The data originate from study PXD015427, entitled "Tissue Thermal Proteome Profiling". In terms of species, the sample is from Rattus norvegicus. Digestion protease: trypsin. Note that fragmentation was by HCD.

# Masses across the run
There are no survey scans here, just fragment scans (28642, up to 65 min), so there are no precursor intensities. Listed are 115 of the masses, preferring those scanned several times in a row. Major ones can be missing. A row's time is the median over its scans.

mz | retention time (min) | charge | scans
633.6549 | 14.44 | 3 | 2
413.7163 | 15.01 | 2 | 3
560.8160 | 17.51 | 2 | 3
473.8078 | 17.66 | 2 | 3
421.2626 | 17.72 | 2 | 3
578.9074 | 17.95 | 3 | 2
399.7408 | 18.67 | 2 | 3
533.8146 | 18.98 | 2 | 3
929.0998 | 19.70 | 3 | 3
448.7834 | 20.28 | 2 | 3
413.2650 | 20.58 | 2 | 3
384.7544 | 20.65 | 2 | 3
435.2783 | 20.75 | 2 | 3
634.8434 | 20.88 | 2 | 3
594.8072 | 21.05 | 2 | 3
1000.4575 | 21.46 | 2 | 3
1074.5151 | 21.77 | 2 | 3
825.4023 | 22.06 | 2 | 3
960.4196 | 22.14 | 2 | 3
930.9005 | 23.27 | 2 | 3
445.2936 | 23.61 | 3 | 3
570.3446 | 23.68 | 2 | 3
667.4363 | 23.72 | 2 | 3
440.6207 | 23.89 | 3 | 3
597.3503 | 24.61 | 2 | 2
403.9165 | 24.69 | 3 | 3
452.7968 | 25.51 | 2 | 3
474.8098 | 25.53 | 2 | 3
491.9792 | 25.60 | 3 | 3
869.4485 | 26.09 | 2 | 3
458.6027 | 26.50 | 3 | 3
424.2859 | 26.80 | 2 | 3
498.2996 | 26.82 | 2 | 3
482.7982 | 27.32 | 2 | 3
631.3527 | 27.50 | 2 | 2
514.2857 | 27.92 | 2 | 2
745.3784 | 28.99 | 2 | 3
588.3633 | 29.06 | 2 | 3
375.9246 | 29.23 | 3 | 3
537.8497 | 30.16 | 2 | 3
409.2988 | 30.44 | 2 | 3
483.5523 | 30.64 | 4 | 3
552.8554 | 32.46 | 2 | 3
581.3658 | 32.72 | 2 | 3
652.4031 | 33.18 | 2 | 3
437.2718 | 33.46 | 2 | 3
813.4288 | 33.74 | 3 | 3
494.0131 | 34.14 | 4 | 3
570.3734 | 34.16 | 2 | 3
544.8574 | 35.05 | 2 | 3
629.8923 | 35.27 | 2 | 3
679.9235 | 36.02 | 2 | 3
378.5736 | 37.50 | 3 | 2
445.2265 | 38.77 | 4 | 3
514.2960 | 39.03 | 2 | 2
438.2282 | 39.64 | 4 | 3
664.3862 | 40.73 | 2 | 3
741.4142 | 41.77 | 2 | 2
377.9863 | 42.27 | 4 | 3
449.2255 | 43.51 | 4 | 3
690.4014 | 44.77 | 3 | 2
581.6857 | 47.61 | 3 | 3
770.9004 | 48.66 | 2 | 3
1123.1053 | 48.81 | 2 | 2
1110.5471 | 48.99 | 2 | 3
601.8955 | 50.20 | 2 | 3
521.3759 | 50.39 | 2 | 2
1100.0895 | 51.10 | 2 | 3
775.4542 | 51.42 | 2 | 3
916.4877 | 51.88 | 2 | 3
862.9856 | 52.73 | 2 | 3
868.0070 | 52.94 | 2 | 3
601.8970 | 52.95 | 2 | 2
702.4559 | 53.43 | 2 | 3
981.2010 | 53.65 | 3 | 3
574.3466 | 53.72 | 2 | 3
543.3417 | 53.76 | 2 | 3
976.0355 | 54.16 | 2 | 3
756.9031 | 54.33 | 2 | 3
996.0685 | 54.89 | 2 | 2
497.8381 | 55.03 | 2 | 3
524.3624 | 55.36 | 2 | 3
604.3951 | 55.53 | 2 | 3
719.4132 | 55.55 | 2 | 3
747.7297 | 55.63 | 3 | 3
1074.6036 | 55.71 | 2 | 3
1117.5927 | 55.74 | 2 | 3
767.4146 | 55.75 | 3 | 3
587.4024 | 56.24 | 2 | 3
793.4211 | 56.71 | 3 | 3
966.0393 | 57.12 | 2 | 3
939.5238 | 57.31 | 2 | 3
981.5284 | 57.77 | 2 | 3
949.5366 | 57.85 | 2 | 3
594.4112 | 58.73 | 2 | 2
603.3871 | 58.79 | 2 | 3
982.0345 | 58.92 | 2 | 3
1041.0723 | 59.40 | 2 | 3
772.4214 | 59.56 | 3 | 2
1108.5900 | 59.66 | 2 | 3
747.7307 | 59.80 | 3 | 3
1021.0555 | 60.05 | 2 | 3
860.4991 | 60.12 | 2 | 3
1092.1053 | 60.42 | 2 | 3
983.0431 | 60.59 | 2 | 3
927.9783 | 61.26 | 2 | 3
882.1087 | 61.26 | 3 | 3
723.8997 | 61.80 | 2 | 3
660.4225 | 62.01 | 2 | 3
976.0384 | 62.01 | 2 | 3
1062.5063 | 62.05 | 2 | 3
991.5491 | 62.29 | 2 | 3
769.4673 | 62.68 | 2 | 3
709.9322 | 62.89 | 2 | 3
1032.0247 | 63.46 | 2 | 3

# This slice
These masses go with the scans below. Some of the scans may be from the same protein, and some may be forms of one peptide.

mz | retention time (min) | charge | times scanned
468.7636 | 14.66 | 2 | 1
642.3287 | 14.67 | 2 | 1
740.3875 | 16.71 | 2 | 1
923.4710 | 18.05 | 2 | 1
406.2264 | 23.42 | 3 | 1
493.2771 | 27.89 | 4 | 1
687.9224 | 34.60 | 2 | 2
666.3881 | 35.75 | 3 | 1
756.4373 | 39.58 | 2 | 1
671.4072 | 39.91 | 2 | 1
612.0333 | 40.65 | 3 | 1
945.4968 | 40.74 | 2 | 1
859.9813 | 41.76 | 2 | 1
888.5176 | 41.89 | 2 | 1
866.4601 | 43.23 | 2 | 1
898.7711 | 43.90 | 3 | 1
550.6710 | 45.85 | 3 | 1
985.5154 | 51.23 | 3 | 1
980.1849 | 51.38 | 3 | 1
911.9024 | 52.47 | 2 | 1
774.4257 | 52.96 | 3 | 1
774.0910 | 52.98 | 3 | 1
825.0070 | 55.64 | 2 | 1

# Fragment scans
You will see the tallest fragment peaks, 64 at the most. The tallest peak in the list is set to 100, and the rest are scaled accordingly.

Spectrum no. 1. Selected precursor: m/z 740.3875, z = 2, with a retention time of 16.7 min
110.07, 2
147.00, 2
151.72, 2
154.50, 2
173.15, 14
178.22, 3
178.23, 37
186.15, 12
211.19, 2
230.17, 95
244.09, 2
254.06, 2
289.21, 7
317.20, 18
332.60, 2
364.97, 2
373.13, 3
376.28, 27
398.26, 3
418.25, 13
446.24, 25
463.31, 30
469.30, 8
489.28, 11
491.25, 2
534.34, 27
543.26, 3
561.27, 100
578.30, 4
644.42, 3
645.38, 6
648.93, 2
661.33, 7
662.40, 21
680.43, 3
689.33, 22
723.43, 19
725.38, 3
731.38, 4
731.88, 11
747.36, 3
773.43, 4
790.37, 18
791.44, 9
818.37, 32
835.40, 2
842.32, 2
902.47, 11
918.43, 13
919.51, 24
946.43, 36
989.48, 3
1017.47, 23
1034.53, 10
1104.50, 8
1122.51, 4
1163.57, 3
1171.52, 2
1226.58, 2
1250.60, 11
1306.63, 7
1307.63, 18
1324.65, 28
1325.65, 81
ID: (tmt)-SEDQEQASK(tmt) (secure, 99%)
From: Ankyrin 1 (Ank1, A0ABK0LZJ1)
Peaks accounted for: 230.17 -> intact tag; 244.09 -> internal-DQ; 289.21 -> a1; 317.20 -> b1; 373.13 -> internal-EDQ; 376.28 -> y1; 418.25 -> a2; 446.24 -> b2; 463.31 -> y2; 534.34 -> y3; 543.26 -> b3-H2O; 561.27 -> b3; 645.38 -> y4-NH3; 661.33 -> a4; 662.40 -> y4; 689.33 -> b4; 731.38 -> parent-H2O^2; 731.88 -> parent-NH3^2; 773.43 -> y5-H2O; 790.37 -> a5; 791.44 -> y5; 818.37 -> b5; 902.47 -> y6-NH3; 918.43 -> a6; 919.51 -> y6; 946.43 -> b6; 989.48 -> a7; 1017.47 -> b7; 1034.53 -> y7; 1104.50 -> b8; 1163.57 -> y8

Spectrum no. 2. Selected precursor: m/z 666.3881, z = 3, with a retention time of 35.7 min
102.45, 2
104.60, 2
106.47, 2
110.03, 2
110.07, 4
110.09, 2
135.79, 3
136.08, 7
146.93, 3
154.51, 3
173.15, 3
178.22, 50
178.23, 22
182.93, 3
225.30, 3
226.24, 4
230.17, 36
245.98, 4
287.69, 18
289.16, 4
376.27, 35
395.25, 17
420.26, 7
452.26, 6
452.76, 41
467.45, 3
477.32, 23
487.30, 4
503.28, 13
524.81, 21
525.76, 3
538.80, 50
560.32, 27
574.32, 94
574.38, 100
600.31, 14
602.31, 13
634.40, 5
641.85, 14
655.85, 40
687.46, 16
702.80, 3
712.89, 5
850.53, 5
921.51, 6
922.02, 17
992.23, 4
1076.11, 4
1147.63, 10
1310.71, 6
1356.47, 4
ID: (tmt)-SK(tmt)DDTAAYLPTK(tmt) (secure, 99%)
From: HEAT repeat containing 5B (Heatr5b, A0ABK0LGW6)
Peaks accounted for: 136.08 -> Imm-Y; 230.17 -> intact tag; 287.69 -> y3^2; 376.27 -> y1; 395.25 -> b3^2; 452.76 -> b4^2; 477.32 -> y2; 503.28 -> b5^2; 538.80 -> b6^2; 574.32 -> b7^2; 574.38 -> y3; 655.85 -> b8^2; 687.46 -> y4; 850.53 -> y5; 1147.63 -> b7

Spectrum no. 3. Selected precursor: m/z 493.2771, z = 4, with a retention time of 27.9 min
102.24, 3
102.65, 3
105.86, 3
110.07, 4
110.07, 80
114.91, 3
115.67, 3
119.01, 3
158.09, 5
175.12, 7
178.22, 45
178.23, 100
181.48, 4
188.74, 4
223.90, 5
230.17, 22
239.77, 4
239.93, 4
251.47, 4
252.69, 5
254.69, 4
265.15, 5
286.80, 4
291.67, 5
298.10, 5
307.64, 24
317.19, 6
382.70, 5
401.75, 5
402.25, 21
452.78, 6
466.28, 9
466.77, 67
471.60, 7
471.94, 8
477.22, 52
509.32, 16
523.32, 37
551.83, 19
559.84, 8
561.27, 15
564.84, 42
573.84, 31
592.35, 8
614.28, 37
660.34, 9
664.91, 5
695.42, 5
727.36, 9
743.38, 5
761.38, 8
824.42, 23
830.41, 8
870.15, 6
ID: (tmt)-TK(tmt)DELTPLHC(cam)AAR (secure, 99%)
From: Ankyrin 1 (Ank1, A0ABK0LZJ1)
Peaks accounted for: 110.07 -> Imm-H; 158.09 -> y1-NH3; 175.12 -> y1; 230.17 -> intact tag; 298.10 -> internal-HC(cam); 307.64 -> y5^2; 317.19 -> y3; 402.25 -> b3^2; 466.77 -> b4^2; 477.22 -> y4; 523.32 -> b5^2; 564.84 -> b6-H2O^2; 573.84 -> b6^2; 614.28 -> y5; 727.36 -> y6; 824.42 -> y7

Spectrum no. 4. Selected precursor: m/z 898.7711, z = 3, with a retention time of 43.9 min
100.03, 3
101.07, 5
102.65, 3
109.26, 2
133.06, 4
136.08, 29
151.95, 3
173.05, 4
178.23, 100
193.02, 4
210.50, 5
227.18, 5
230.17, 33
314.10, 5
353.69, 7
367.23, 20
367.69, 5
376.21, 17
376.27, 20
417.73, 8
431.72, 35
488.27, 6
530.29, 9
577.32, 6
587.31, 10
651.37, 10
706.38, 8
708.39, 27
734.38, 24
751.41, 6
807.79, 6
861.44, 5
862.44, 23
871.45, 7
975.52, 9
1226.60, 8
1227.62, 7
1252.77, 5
ID: (tmt)-HYGFQLYQSDPSGNYGGW(diox)K(tmt) (probable, 90%)
From: Proteasome subunit alpha type-4 (Psma4, P21670)
Peaks accounted for: 101.07 -> Imm-Q; 136.08 -> Imm-Y; 230.17 -> intact tag; 367.23 -> b1; 367.69 -> b4^2; 376.27 -> y1; 431.72 -> b5^2; 488.27 -> b6^2; 530.29 -> b2; 577.32 -> y2-NH3; 587.31 -> b3; 651.37 -> y3; 706.38 -> a4; 708.39 -> y4; 734.38 -> b4; 862.44 -> b5; 871.45 -> y5; 975.52 -> b6; 1226.60 -> y9

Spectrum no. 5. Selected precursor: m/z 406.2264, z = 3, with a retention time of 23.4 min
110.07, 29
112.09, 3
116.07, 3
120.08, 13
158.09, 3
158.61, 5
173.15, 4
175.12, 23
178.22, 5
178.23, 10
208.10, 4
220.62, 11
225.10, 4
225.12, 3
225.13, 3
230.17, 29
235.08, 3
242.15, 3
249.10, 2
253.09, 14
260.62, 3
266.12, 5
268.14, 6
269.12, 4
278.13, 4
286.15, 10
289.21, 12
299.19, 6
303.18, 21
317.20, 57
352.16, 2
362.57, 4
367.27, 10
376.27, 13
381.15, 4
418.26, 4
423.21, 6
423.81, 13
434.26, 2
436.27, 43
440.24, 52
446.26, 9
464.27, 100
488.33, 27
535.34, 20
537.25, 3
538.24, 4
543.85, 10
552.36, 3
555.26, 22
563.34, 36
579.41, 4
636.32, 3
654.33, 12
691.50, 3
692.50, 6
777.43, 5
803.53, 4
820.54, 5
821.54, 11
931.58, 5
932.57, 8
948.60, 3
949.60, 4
ID: (tmt)-SFVVDHQR (secure, 99%)
From: Serine palmitoyltransferase 1 (Sptlc1, D4A2H2)
Peaks accounted for: 110.07 -> Imm-H; 112.09 -> Imm-R-NH3; 120.08 -> Imm-F; 158.09 -> y1-NH3; 175.12 -> y1; 220.62 -> y3^2; 225.10 -> internal-DH-CO; 230.17 -> intact tag; 253.09 -> internal-DH; 266.12 -> internal-HQ; 278.13 -> y4^2; 286.15 -> y2-NH3; 289.21 -> a1; 303.18 -> y2; 317.20 -> b1; 352.16 -> internal-VDH; 381.15 -> internal-DHQ; 423.21 -> y3-NH3; 436.27 -> a2; 440.24 -> y3; 446.26 -> b2-H2O; 464.27 -> b2; 535.34 -> a3; 537.25 -> y4-H2O; 538.24 -> y4-NH3; 555.26 -> y4; 563.34 -> b3; 636.32 -> y5-H2O; 654.33 -> y5; 777.43 -> b5

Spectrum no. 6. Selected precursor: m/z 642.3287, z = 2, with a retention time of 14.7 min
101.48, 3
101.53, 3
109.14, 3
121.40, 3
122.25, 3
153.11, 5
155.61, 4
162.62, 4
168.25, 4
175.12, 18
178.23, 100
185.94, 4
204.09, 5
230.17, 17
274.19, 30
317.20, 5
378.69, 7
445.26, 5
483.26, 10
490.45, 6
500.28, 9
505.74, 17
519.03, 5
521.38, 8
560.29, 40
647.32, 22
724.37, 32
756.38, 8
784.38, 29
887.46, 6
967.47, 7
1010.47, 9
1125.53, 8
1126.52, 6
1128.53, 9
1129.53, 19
ID: (tmt)-SQDSHPEVR (secure, 99%)
From: Solute carrier family 38 member 10 (Slc38a10, E9PT23)
Peaks accounted for: 175.12 -> y1; 230.17 -> intact tag; 274.19 -> y2; 317.20 -> b1; 445.26 -> b2; 483.26 -> y4-NH3; 500.28 -> y4; 505.74 -> b7^2; 560.29 -> b3; 647.32 -> b4; 724.37 -> y6; 756.38 -> a5; 784.38 -> b5; 967.47 -> y8; 1010.47 -> b7

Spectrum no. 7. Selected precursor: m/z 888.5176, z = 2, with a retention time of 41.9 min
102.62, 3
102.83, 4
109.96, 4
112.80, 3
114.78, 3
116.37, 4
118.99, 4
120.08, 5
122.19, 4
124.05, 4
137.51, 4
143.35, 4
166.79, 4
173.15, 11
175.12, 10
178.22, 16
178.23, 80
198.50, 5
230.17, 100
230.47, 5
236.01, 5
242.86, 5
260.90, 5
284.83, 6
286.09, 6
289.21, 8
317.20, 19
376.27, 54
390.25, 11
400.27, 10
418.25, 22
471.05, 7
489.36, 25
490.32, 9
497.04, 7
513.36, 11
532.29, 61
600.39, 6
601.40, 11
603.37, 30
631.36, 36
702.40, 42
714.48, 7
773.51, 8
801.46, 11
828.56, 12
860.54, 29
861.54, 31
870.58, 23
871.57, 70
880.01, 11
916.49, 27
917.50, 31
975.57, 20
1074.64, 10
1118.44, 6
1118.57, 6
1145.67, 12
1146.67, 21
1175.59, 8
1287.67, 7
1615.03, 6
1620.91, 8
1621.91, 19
ID: (tmt)-STNVAVDSGGGLLK(tmt) (secure, 99%)
From: Phosphatidylinositol-binding clathrin assembly protein (Picalm, O55012)
Peaks accounted for: 230.17 -> intact tag; 289.21 -> a1; 317.20 -> b1; 376.27 -> y1; 390.25 -> a2; 418.25 -> b2; 489.36 -> y2; 532.29 -> b3; 603.37 -> a4; 631.36 -> b4; 702.40 -> b5; 773.51 -> y6; 801.46 -> b6; 860.54 -> y7; 861.54 -> y7 13C; 880.01 -> parent-NH3^2; 916.49 -> b7; 917.50 -> b7 13C; 975.57 -> y8; 1074.64 -> y9; 1145.67 -> y10; 1287.67 -> b12

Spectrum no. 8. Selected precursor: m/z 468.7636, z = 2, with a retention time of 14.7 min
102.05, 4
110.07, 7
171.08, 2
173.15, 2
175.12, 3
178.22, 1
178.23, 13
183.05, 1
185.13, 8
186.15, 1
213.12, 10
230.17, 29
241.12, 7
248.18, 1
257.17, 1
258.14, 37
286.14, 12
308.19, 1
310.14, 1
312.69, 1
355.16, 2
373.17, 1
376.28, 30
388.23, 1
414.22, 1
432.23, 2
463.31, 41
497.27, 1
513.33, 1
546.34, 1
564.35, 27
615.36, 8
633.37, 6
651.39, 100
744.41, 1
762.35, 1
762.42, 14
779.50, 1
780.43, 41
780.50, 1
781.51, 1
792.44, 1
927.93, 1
ID: (ac)-TAASTSK(tmt) (probable, 95%)
From: Solute carrier family 38 member 10 (Slc38a10, E9PT23)
Peaks accounted for: 230.17 -> intact tag; 258.14 -> a3; 286.14 -> b3; 355.16 -> b4-H2O; 373.17 -> b4; 376.28 -> y1; 463.31 -> y2; 546.34 -> y3-H2O; 564.35 -> y3; 633.37 -> y4-H2O; 651.39 -> y4

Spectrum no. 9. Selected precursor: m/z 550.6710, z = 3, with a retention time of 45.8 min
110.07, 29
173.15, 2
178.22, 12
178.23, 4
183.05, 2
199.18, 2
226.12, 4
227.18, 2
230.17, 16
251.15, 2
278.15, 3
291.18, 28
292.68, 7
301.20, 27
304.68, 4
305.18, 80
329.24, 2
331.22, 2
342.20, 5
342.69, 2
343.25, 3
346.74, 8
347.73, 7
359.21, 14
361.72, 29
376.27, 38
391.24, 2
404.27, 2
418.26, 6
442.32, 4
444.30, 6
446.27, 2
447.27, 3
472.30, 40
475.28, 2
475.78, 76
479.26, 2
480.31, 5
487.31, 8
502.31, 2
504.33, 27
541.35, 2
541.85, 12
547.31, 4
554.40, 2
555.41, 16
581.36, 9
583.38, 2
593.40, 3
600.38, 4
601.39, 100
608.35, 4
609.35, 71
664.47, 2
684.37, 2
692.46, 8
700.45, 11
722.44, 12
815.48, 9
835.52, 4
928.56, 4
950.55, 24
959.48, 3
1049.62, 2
ID: (tmt)-EIHLLDVPQK(tmt) (secure, 99%)
From: Cation channel sperm associated auxiliary subunit gamma (Catsperg, A0A0G2K5S0)
Peaks accounted for: 110.07 -> Imm-H; 199.18 -> internal-LL-CO; 226.12 -> internal-PQ; 227.18 -> internal-LL; 230.17 -> intact tag; 251.15 -> internal-IH; 292.68 -> y3-NH3^2; 301.20 -> y3^2; 305.18 -> b3^2; 331.22 -> a1; 342.20 -> internal-LLD; 359.21 -> b1; 361.72 -> b4^2; 376.27 -> y1; 418.26 -> b5^2; 444.30 -> a2; 472.30 -> b2; 475.78 -> b6^2; 479.26 -> internal-HLLD; 487.31 -> y2-NH3; 504.33 -> y2; 581.36 -> a3; 583.38 -> y3-H2O; 601.39 -> y3; 609.35 -> b3; 700.45 -> y4; 722.44 -> b4; 815.48 -> y5; 835.52 -> b5; 928.56 -> y6; 950.55 -> b6; 1049.62 -> b7

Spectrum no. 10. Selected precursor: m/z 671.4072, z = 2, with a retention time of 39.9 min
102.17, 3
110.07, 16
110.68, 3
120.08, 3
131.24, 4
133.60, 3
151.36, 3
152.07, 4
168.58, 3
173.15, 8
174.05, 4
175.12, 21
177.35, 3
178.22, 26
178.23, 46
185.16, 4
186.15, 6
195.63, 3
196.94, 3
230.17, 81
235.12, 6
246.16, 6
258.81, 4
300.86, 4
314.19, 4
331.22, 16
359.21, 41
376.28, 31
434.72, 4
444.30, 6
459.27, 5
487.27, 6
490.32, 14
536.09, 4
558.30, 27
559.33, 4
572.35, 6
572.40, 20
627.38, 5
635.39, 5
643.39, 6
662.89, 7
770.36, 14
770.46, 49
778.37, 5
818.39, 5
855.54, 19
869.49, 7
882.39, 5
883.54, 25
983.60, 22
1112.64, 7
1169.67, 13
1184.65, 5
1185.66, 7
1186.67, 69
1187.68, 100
ID: (tmt)-EQAIVLVNAR (secure, 99%)
From: Utrophin (Utrn, G3V7L1)
Peaks accounted for: 175.12 -> y1; 230.17 -> intact tag; 246.16 -> y2; 331.22 -> a1; 359.21 -> b1; 459.27 -> y4; 487.27 -> b2; 558.30 -> b3; 572.35 -> y5; 662.89 -> parent-NH3^2; 770.46 -> b5; 855.54 -> y8; 883.54 -> b6; 983.60 -> y9

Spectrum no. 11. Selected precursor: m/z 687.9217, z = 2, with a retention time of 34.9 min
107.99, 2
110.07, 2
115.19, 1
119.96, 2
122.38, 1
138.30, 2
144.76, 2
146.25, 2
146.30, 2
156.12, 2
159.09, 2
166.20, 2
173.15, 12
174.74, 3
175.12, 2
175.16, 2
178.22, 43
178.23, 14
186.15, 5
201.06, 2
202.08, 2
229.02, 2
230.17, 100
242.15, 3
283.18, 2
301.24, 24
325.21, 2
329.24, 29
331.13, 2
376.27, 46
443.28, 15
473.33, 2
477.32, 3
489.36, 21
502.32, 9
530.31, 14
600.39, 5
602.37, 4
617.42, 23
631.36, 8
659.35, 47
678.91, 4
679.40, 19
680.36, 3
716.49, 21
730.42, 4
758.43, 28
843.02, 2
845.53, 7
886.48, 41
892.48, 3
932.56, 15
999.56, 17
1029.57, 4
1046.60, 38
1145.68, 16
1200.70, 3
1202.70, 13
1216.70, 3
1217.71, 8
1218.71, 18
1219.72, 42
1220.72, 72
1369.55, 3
ID: (tmt)-VNSEVQLK(tmt) (secure, 99%)
From: Zfp385a protein (Zfp385a, B2RYC6)
Peaks accounted for: 202.08 -> internal-NS; 230.17 -> intact tag; 242.15 -> internal-QL; 301.24 -> a1; 329.24 -> b1; 331.13 -> internal-NSE; 376.27 -> y1; 443.28 -> b2; 489.36 -> y2; 502.32 -> a3; 530.31 -> b3; 600.39 -> y3-NH3; 617.42 -> y3; 631.36 -> a4; 659.35 -> b4; 678.91 -> parent-H2O^2; 679.40 -> parent-NH3^2; 716.49 -> y4; 730.42 -> a5; 758.43 -> b5; 845.53 -> y5; 886.48 -> b6; 932.56 -> y6; 999.56 -> b7; 1029.57 -> y7-NH3; 1046.60 -> y7

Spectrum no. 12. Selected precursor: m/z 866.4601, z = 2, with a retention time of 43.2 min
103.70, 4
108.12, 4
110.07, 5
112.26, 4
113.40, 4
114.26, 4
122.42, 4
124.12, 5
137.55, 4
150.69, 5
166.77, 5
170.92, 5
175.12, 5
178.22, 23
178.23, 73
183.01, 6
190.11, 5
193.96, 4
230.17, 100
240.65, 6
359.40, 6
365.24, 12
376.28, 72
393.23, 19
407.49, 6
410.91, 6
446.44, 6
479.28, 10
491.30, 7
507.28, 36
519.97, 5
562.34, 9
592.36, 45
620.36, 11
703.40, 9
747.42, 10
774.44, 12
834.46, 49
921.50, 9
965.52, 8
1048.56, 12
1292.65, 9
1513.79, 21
ID: (tmt)-YNIM(ox)AFNAADK(tmt) (secure, 99%)
From: General transcription factor IIF subunit 1 (Gtf2f1, Q6AY96)
Peaks accounted for: 230.17 -> intact tag; 365.24 -> a1; 376.28 -> y1; 393.23 -> b1; 479.28 -> a2; 491.30 -> y2; 507.28 -> b2; 562.34 -> y3; 592.36 -> a3; 620.36 -> b3; 703.40 -> b4-CH4SO; 747.42 -> y5; 774.44 -> b5-CH4SO; 834.46 -> parent-CH4SO^2; 921.50 -> b6-CH4SO; 965.52 -> y7; 1048.56 -> y8-CH4SO; 1292.65 -> b10-CH4SO

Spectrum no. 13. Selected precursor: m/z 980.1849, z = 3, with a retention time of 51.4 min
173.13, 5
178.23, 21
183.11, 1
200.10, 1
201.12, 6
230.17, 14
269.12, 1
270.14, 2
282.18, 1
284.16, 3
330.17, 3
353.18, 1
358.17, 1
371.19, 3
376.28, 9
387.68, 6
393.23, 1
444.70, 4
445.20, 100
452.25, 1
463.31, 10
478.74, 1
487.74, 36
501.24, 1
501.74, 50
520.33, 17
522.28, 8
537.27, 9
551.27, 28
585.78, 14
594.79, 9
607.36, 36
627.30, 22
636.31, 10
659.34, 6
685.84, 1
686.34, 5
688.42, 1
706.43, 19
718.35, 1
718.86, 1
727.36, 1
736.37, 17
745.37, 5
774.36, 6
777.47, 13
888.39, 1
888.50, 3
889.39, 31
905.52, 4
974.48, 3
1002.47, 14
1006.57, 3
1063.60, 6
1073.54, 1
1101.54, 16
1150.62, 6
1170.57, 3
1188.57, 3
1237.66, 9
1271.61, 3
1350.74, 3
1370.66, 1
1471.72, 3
ID: (tmt)-YEHDDIVSTVTVLSSGTQAVSGSK(tmt) (secure, 99%)
From: Methylosome protein WDR77 (Wdr77, Q4QR85)
Peaks accounted for: 173.13 -> internal-TV-CO; 183.11 -> internal-TV-H2O; 200.10 -> internal-QA; 201.12 -> internal-TV; 230.17 -> intact tag; 330.17 -> b3^2; 358.17 -> internal-GTQA; 376.28 -> y1; 387.68 -> b4^2; 393.23 -> b1; 445.20 -> b5^2; 463.31 -> y2; 501.74 -> b6^2; 520.33 -> y3; 522.28 -> b2; 551.27 -> b7^2; 585.78 -> b8-H2O^2; 594.79 -> b8^2; 607.36 -> y4; 636.31 -> b9-H2O^2; 659.34 -> b3; 685.84 -> b10-H2O^2; 688.42 -> y5-H2O; 706.43 -> y5; 736.37 -> b11-H2O^2; 745.37 -> b11^2; 774.36 -> b4; 777.47 -> y6; 888.50 -> y7-NH3; 889.39 -> b5; 905.52 -> y7; 974.48 -> a6; 1002.47 -> b6; 1006.57 -> y8; 1063.60 -> y9; 1073.54 -> a7; 1101.54 -> b7; 1150.62 -> y10; 1170.57 -> b8-H2O; 1188.57 -> b8; 1237.66 -> y11; 1271.61 -> b9-H2O; 1350.74 -> y12; 1471.72 -> b11-H2O

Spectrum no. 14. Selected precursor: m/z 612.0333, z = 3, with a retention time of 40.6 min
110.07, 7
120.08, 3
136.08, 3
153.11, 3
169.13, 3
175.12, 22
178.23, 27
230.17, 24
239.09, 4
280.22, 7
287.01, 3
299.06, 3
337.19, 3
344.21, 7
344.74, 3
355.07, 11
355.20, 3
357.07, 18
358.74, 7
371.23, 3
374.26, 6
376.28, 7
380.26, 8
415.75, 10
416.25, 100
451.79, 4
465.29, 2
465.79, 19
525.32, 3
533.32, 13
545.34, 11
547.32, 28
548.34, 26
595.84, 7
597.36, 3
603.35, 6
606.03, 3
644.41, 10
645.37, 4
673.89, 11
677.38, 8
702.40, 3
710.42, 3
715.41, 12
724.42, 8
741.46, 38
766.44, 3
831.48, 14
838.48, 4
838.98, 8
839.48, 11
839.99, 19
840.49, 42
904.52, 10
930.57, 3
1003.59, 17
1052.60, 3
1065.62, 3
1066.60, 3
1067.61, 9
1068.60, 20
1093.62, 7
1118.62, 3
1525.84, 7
ID: (tmt)-K(tmt)EDVYPVGTVLR (secure, 99%)
From: C4b-binding protein alpha chain (C4bpa, Q63514)
Peaks accounted for: 136.08 -> Imm-Y; 175.12 -> y1; 230.17 -> intact tag; 355.20 -> internal-PVGT; 358.74 -> b2^2; 371.23 -> y7^2; 416.25 -> b3^2; 465.79 -> b4^2; 545.34 -> y5; 547.32 -> b5^2; 595.84 -> b6^2; 606.03 -> parent-H2O^3; 644.41 -> y6; 645.37 -> b7^2; 673.89 -> b8^2; 715.41 -> b9-H2O^2; 724.42 -> b9^2; 741.46 -> y7; 904.52 -> y8; 930.57 -> b4; 1003.59 -> y9; 1093.62 -> b5; 1118.62 -> y10

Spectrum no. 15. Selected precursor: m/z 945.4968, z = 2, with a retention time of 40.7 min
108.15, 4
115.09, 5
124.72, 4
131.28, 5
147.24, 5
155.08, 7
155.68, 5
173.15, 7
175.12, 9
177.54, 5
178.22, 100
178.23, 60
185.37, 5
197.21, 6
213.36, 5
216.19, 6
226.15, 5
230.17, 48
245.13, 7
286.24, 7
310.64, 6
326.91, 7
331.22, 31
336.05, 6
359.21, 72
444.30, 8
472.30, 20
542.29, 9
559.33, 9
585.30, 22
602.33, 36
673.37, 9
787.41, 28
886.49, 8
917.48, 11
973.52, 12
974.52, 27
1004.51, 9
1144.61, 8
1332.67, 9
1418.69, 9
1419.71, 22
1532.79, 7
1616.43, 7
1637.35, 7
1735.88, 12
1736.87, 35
ID: (tmt)-EISGGNVSPFAPGVSSR (secure, 99%)
From: HEAT repeat containing 5B (Heatr5b, A0ABK0LGW6)
Peaks accounted for: 155.08 -> internal-PG; 175.12 -> y1; 230.17 -> intact tag; 245.13 -> y2-NH3; 331.22 -> a1; 359.21 -> b1; 444.30 -> a2; 472.30 -> b2; 559.33 -> b3; 585.30 -> y6-NH3; 602.33 -> y6; 673.37 -> b5; 787.41 -> b6; 886.49 -> b7; 917.48 -> y9; 973.52 -> b8; 1004.51 -> y10; 1418.69 -> y15

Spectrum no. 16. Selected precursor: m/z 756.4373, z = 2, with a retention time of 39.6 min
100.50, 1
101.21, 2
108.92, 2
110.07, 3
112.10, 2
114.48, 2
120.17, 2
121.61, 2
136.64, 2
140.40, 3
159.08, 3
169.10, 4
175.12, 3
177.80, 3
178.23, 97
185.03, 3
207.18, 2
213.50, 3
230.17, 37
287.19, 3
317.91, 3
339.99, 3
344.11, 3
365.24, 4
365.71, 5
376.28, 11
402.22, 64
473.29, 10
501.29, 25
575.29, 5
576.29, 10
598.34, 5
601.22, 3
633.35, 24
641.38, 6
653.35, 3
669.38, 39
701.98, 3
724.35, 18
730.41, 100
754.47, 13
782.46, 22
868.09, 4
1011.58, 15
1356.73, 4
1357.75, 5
ID: (tmt)-GDVPALPPC(cam)K(tmt) (secure, 99%)
From: Mitochondrial-processing peptidase subunit beta (Pmpcb, Q03346)
Peaks accounted for: 169.10 -> internal-PA; 230.17 -> intact tag; 287.19 -> b1; 376.28 -> y1; 402.22 -> b2; 473.29 -> a3; 501.29 -> b3; 598.34 -> b4; 633.35 -> y3; 641.38 -> a5; 669.38 -> b5; 730.41 -> y4; 754.47 -> a6; 782.46 -> b6; 1011.58 -> y7

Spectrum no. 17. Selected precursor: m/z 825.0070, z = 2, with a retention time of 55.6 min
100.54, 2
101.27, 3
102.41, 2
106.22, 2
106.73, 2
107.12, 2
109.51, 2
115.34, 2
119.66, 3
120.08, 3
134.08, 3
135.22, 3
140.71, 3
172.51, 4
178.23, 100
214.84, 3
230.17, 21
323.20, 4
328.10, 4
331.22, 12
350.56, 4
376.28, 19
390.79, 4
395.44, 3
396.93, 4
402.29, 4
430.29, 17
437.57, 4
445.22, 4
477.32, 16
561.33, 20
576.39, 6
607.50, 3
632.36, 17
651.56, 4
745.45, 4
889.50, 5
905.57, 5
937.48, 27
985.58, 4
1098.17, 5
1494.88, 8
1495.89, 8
ID: (tmt)-TVMALGSLAVTK(tmt) (secure, 99%)
From: Transgelin (Tagln, P31232)
Peaks accounted for: 230.17 -> intact tag; 331.22 -> b1; 376.28 -> y1; 402.29 -> a2; 430.29 -> b2; 477.32 -> y2; 561.33 -> b3; 576.39 -> y3; 632.36 -> b4; 745.45 -> b5; 889.50 -> b7

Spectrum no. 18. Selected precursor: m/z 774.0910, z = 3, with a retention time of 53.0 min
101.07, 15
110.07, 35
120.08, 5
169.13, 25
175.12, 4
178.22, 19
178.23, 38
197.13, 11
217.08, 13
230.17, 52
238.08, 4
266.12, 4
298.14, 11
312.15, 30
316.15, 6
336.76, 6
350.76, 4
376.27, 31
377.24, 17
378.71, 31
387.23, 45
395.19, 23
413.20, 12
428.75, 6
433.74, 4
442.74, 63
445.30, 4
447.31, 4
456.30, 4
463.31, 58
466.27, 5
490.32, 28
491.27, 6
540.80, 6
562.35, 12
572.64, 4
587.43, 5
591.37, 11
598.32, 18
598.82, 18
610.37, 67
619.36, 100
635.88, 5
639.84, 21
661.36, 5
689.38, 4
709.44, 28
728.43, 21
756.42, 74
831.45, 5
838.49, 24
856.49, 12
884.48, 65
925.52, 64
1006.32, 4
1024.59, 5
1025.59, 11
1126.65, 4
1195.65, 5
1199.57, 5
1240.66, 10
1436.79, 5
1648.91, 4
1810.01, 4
ID: (tmt)-FLEHQPVDTVSEVFSK(tmt) (secure, 99%)
From: Cation channel sperm associated auxiliary subunit gamma (Catsperg, A0A0G2K5S0)
Peaks accounted for: 101.07 -> Imm-Q; 110.07 -> Imm-H; 120.08 -> Imm-F; 169.13 -> internal-PV-CO; 197.13 -> internal-PV; 217.08 -> internal-DT; 230.17 -> intact tag; 266.12 -> internal-HQ; 298.14 -> internal-VDT-H2O; 312.15 -> internal-PVD; 316.15 -> internal-VDT; 376.27 -> y1; 377.24 -> b1; 378.71 -> b4^2; 413.20 -> internal-PVDT; 433.74 -> b5-H2O^2; 442.74 -> b5^2; 445.30 -> y2-H2O; 463.31 -> y2; 490.32 -> b2; 491.27 -> b6^2; 540.80 -> b7^2; 591.37 -> a3; 598.32 -> b8^2; 598.82 -> b8^2 13C; 610.37 -> y3; 619.36 -> b3; 639.84 -> b9-H2O^2; 661.36 -> y10-H2O^2; 709.44 -> y4; 728.43 -> a4; 756.42 -> b4; 838.49 -> y5; 856.49 -> a5; 884.48 -> b5; 925.52 -> y6; 1024.59 -> y7; 1240.66 -> y9; 1436.79 -> y11

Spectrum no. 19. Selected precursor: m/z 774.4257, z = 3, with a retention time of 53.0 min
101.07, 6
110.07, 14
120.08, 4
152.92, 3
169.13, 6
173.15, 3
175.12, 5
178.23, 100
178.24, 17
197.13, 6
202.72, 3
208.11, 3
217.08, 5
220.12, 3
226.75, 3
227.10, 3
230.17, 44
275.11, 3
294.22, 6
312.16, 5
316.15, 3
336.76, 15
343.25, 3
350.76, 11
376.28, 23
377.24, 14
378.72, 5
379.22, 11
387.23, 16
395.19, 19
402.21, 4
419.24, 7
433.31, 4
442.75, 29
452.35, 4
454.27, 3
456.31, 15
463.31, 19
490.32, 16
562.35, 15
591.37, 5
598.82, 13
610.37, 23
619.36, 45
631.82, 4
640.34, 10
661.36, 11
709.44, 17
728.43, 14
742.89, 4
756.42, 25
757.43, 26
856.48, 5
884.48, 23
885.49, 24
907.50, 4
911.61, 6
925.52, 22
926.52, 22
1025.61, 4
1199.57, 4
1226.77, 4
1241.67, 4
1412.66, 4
ID: (tmt)-FLEHQPVDTVSEVFSK(tmt) as its M+1 isotope (secure, 99%)
From: Cation channel sperm associated auxiliary subunit gamma (Catsperg, A0A0G2K5S0)
Peaks accounted for: 101.07 -> Imm-Q; 110.07 -> Imm-H; 120.08 -> Imm-F; 230.17 -> intact tag; 312.16 -> internal-PVD; 316.15 -> internal-VDT; 376.28 -> y1; 377.24 -> b1; 378.72 -> b4^2; 379.22 -> b4^2 13C; 442.75 -> b5^2; 463.31 -> y2; 490.32 -> b2; 591.37 -> a3; 610.37 -> y3; 619.36 -> b3; 661.36 -> y10-H2O^2; 709.44 -> y4; 728.43 -> a4; 756.42 -> b4; 757.43 -> b4 13C; 856.48 -> a5; 884.48 -> b5; 885.49 -> b5 13C; 907.50 -> y6-H2O; 925.52 -> y6; 926.52 -> y6 13C

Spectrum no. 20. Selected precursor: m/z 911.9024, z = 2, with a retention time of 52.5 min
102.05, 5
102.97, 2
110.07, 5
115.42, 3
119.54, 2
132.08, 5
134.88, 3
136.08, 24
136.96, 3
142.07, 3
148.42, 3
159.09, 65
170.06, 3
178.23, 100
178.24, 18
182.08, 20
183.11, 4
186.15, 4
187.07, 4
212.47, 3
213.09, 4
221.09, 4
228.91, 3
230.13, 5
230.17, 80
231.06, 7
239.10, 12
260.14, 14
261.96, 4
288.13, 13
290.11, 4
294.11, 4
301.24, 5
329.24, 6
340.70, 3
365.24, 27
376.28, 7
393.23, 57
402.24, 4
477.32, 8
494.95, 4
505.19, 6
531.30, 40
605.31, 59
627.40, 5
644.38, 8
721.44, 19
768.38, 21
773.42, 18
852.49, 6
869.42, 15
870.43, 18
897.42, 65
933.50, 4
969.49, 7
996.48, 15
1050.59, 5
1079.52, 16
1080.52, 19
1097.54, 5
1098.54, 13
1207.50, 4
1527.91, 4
ID: (tmt)-YPDYEVTWADDGY (secure, 99%)
From: 14 kDa phosphohistidine phosphatase (Phpt1, A6JT83)
Peaks accounted for: 102.05 -> Imm-E; 136.08 -> Imm-Y; 159.09 -> Imm-W; 182.08 -> y1; 187.07 -> internal-AD; 213.09 -> internal-PD; 221.09 -> y2-H2O; 230.17 -> intact tag; 231.06 -> internal-DD; 239.10 -> y2; 260.14 -> internal-TW-CO; 288.13 -> internal-TW; 365.24 -> a1; 393.23 -> b1; 505.19 -> internal-PDYE; 605.31 -> b3; 768.38 -> b4; 869.42 -> a5; 897.42 -> b5; 996.48 -> b6; 1079.52 -> b7-H2O; 1080.52 -> b7-H2O 13C; 1097.54 -> b7
Apparently also in the isolation window: (tmt)-VSDIEPTMPFTK(tmt) (2+, m/z 912.00): 376.28 -> y1; 477.32 -> y2; 531.30 -> b3; 644.38 -> b4; 721.44 -> y4; 773.42 -> b5; 1050.59 -> y7

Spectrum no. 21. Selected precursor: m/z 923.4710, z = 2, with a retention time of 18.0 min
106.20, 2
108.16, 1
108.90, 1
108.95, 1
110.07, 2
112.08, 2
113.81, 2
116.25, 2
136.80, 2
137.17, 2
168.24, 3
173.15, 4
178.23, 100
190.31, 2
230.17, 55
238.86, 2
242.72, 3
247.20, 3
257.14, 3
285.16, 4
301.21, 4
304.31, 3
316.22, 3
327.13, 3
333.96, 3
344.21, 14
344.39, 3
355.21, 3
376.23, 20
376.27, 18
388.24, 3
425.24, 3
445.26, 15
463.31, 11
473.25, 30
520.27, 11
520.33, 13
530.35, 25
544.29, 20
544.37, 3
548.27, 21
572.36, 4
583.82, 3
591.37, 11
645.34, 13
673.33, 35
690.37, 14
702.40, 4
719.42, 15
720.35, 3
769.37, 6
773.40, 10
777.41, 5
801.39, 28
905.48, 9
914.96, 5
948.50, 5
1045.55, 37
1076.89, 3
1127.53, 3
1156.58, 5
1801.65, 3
ID: (tmt)-NEAEQPGGDQAGSK(tmt) (secure, 99%)
From: Solute carrier family 38 member 10 (Slc38a10, E9PT23)
Peaks accounted for: 230.17 -> intact tag; 316.22 -> a1; 327.13 -> internal-PGGD; 344.21 -> b1; 376.27 -> y1; 445.26 -> a2; 463.31 -> y2; 473.25 -> b2; 520.33 -> y3; 544.29 -> b3; 591.37 -> y4; 645.34 -> a4; 673.33 -> b4; 702.40 -> y5-NH3; 719.42 -> y5; 773.40 -> a5; 801.39 -> b5; 914.96 -> parent-NH3^2; 948.50 -> y8; 1045.55 -> y9; 1127.53 -> b9; 1156.58 -> y10-NH3

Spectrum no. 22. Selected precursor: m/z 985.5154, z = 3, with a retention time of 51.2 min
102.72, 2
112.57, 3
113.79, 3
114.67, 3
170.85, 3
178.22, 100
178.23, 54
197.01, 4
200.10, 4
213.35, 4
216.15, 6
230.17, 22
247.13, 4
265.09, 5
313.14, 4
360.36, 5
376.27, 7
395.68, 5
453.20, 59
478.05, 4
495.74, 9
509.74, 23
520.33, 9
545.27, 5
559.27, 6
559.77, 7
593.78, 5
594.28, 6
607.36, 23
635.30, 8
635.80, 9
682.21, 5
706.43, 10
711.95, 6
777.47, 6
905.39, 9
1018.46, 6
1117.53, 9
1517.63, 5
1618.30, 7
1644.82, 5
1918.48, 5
ID: (tmt)-YEH(ox)DDIVSTVTVLSSGTQAVSGSK(tmt) (outside chance, 35%)
From: Methylosome protein WDR77 (Wdr77, Q4QR85), if the peptide is right
Peaks accounted for: 230.17 -> intact tag; 376.27 -> y1; 395.68 -> b4^2; 453.20 -> b5^2; 509.74 -> b6^2; 520.33 -> y3; 559.27 -> b7^2; 559.77 -> b7^2 13C; 593.78 -> b8-H2O^2; 594.28 -> b8-H2O^2 13C; 607.36 -> y4; 706.43 -> y5; 777.47 -> y6; 905.39 -> b5; 1018.46 -> b6; 1117.53 -> b7

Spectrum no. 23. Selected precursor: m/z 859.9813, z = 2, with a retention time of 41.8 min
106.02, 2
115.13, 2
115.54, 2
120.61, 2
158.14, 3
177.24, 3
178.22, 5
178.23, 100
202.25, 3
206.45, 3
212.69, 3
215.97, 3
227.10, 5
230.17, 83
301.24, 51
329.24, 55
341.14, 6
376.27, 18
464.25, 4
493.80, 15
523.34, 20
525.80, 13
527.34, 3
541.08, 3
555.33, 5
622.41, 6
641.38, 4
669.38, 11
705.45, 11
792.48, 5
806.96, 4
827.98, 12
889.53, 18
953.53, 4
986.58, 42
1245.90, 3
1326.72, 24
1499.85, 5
ID: (tmt)-VPENPPSM(ox)VFK(tmt) (secure, 99%)
From: Transgelin (Tagln, P31232)
Peaks accounted for: 230.17 -> intact tag; 301.24 -> a1; 329.24 -> b1; 341.14 -> internal-PEN; 376.27 -> y1; 493.80 -> y7-CH4SO^2; 523.34 -> y2; 525.80 -> y7^2; 527.34 -> a3; 555.33 -> b3; 622.41 -> y3; 641.38 -> a4; 669.38 -> b4; 705.45 -> y4-CH4SO; 792.48 -> y5-CH4SO; 827.98 -> parent-CH4SO^2; 889.53 -> y6-CH4SO; 953.53 -> y6; 986.58 -> y7-CH4SO; 1326.72 -> y10-CH4SO

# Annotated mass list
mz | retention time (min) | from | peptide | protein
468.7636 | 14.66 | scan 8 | (ac)-TAASTSK(tmt) | Slc38a10
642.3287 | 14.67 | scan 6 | (tmt)-SQDSHPEVR | Slc38a10
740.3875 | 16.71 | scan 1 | (tmt)-SEDQEQASK(tmt) | Ank1
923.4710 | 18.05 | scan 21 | (tmt)-NEAEQPGGDQAGSK(tmt) | Slc38a10
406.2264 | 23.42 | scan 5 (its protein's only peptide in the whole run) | (tmt)-SFVVDHQR | Sptlc1 (rests on one peptide)
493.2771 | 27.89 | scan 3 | (tmt)-TK(tmt)DELTPLHC(cam)AAR | Ank1
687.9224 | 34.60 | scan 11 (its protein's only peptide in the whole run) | (tmt)-VNSEVQLK(tmt) | Zfp385a (rests on one peptide)
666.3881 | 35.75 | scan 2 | (tmt)-SK(tmt)DDTAAYLPTK(tmt) | Heatr5b
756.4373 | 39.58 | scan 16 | (tmt)-GDVPALPPC(cam)K(tmt) | Pmpcb
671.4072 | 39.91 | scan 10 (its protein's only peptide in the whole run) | (tmt)-EQAIVLVNAR | Utrn (rests on one peptide)
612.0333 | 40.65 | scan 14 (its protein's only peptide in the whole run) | (tmt)-K(tmt)EDVYPVGTVLR | C4bpa (rests on one peptide)
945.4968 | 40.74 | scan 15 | (tmt)-EISGGNVSPFAPGVSSR | Heatr5b
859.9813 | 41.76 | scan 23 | (tmt)-VPENPPSM(ox)VFK(tmt) | Tagln
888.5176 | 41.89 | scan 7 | (tmt)-STNVAVDSGGGLLK(tmt) | Picalm
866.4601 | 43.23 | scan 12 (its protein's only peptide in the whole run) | (tmt)-YNIM(ox)AFNAADK(tmt) | Gtf2f1 (rests on one peptide)
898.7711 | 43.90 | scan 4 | (tmt)-HYGFQLYQSDPSGNYGGW(diox)K(tmt) | Psma4
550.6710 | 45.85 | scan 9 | (tmt)-EIHLLDVPQK(tmt) | Catsperg
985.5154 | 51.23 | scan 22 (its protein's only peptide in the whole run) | (tmt)-YEH(ox)DDIVSTVTVLSSGTQAVSGSK(tmt) (only a guess) | Wdr77, if the peptide is right (rests on one peptide)
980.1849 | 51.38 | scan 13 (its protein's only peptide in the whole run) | (tmt)-YEHDDIVSTVTVLSSGTQAVSGSK(tmt) | Wdr77 (rests on one peptide)
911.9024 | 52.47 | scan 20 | (tmt)-YPDYEVTWADDGY | Phpt1
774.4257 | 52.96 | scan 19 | (tmt)-FLEHQPVDTVSEVFSK(tmt) as its M+1 isotope | Catsperg
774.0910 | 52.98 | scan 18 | (tmt)-FLEHQPVDTVSEVFSK(tmt) | Catsperg
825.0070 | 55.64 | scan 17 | (tmt)-TVMALGSLAVTK(tmt) | Tagln

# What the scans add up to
- Scans 1 and 3: 2 peptides of Ankyrin 1 (Ank1, A0ABK0LZJ1). These scans cover residues 302-314 and 915-923 of its 1907 residues.
- Scans 2 and 15: 2 peptides of HEAT repeat containing 5B (Heatr5b, A0ABK0LGW6). These scans cover residues 109-120 and 1124-1140 of its 2078 residues.
- Scans 6, 8 and 21: 3 peptides of Solute carrier family 38 member 10 (Slc38a10, E9PT23). These scans cover residues 2-8, 661-674 and 958-966 of its 1099 residues.
- Scans 9, 18 and 19: 2 peptides of Cation channel sperm associated auxiliary subunit gamma (Catsperg, A0A0G2K5S0). These scans cover residues 113-128 and 691-700 of its 1202 residues.
- Scans 17 and 23: 2 peptides of Transgelin (Tagln, P31232). These scans cover residues 79-89 and 129-140 of its 201 residues.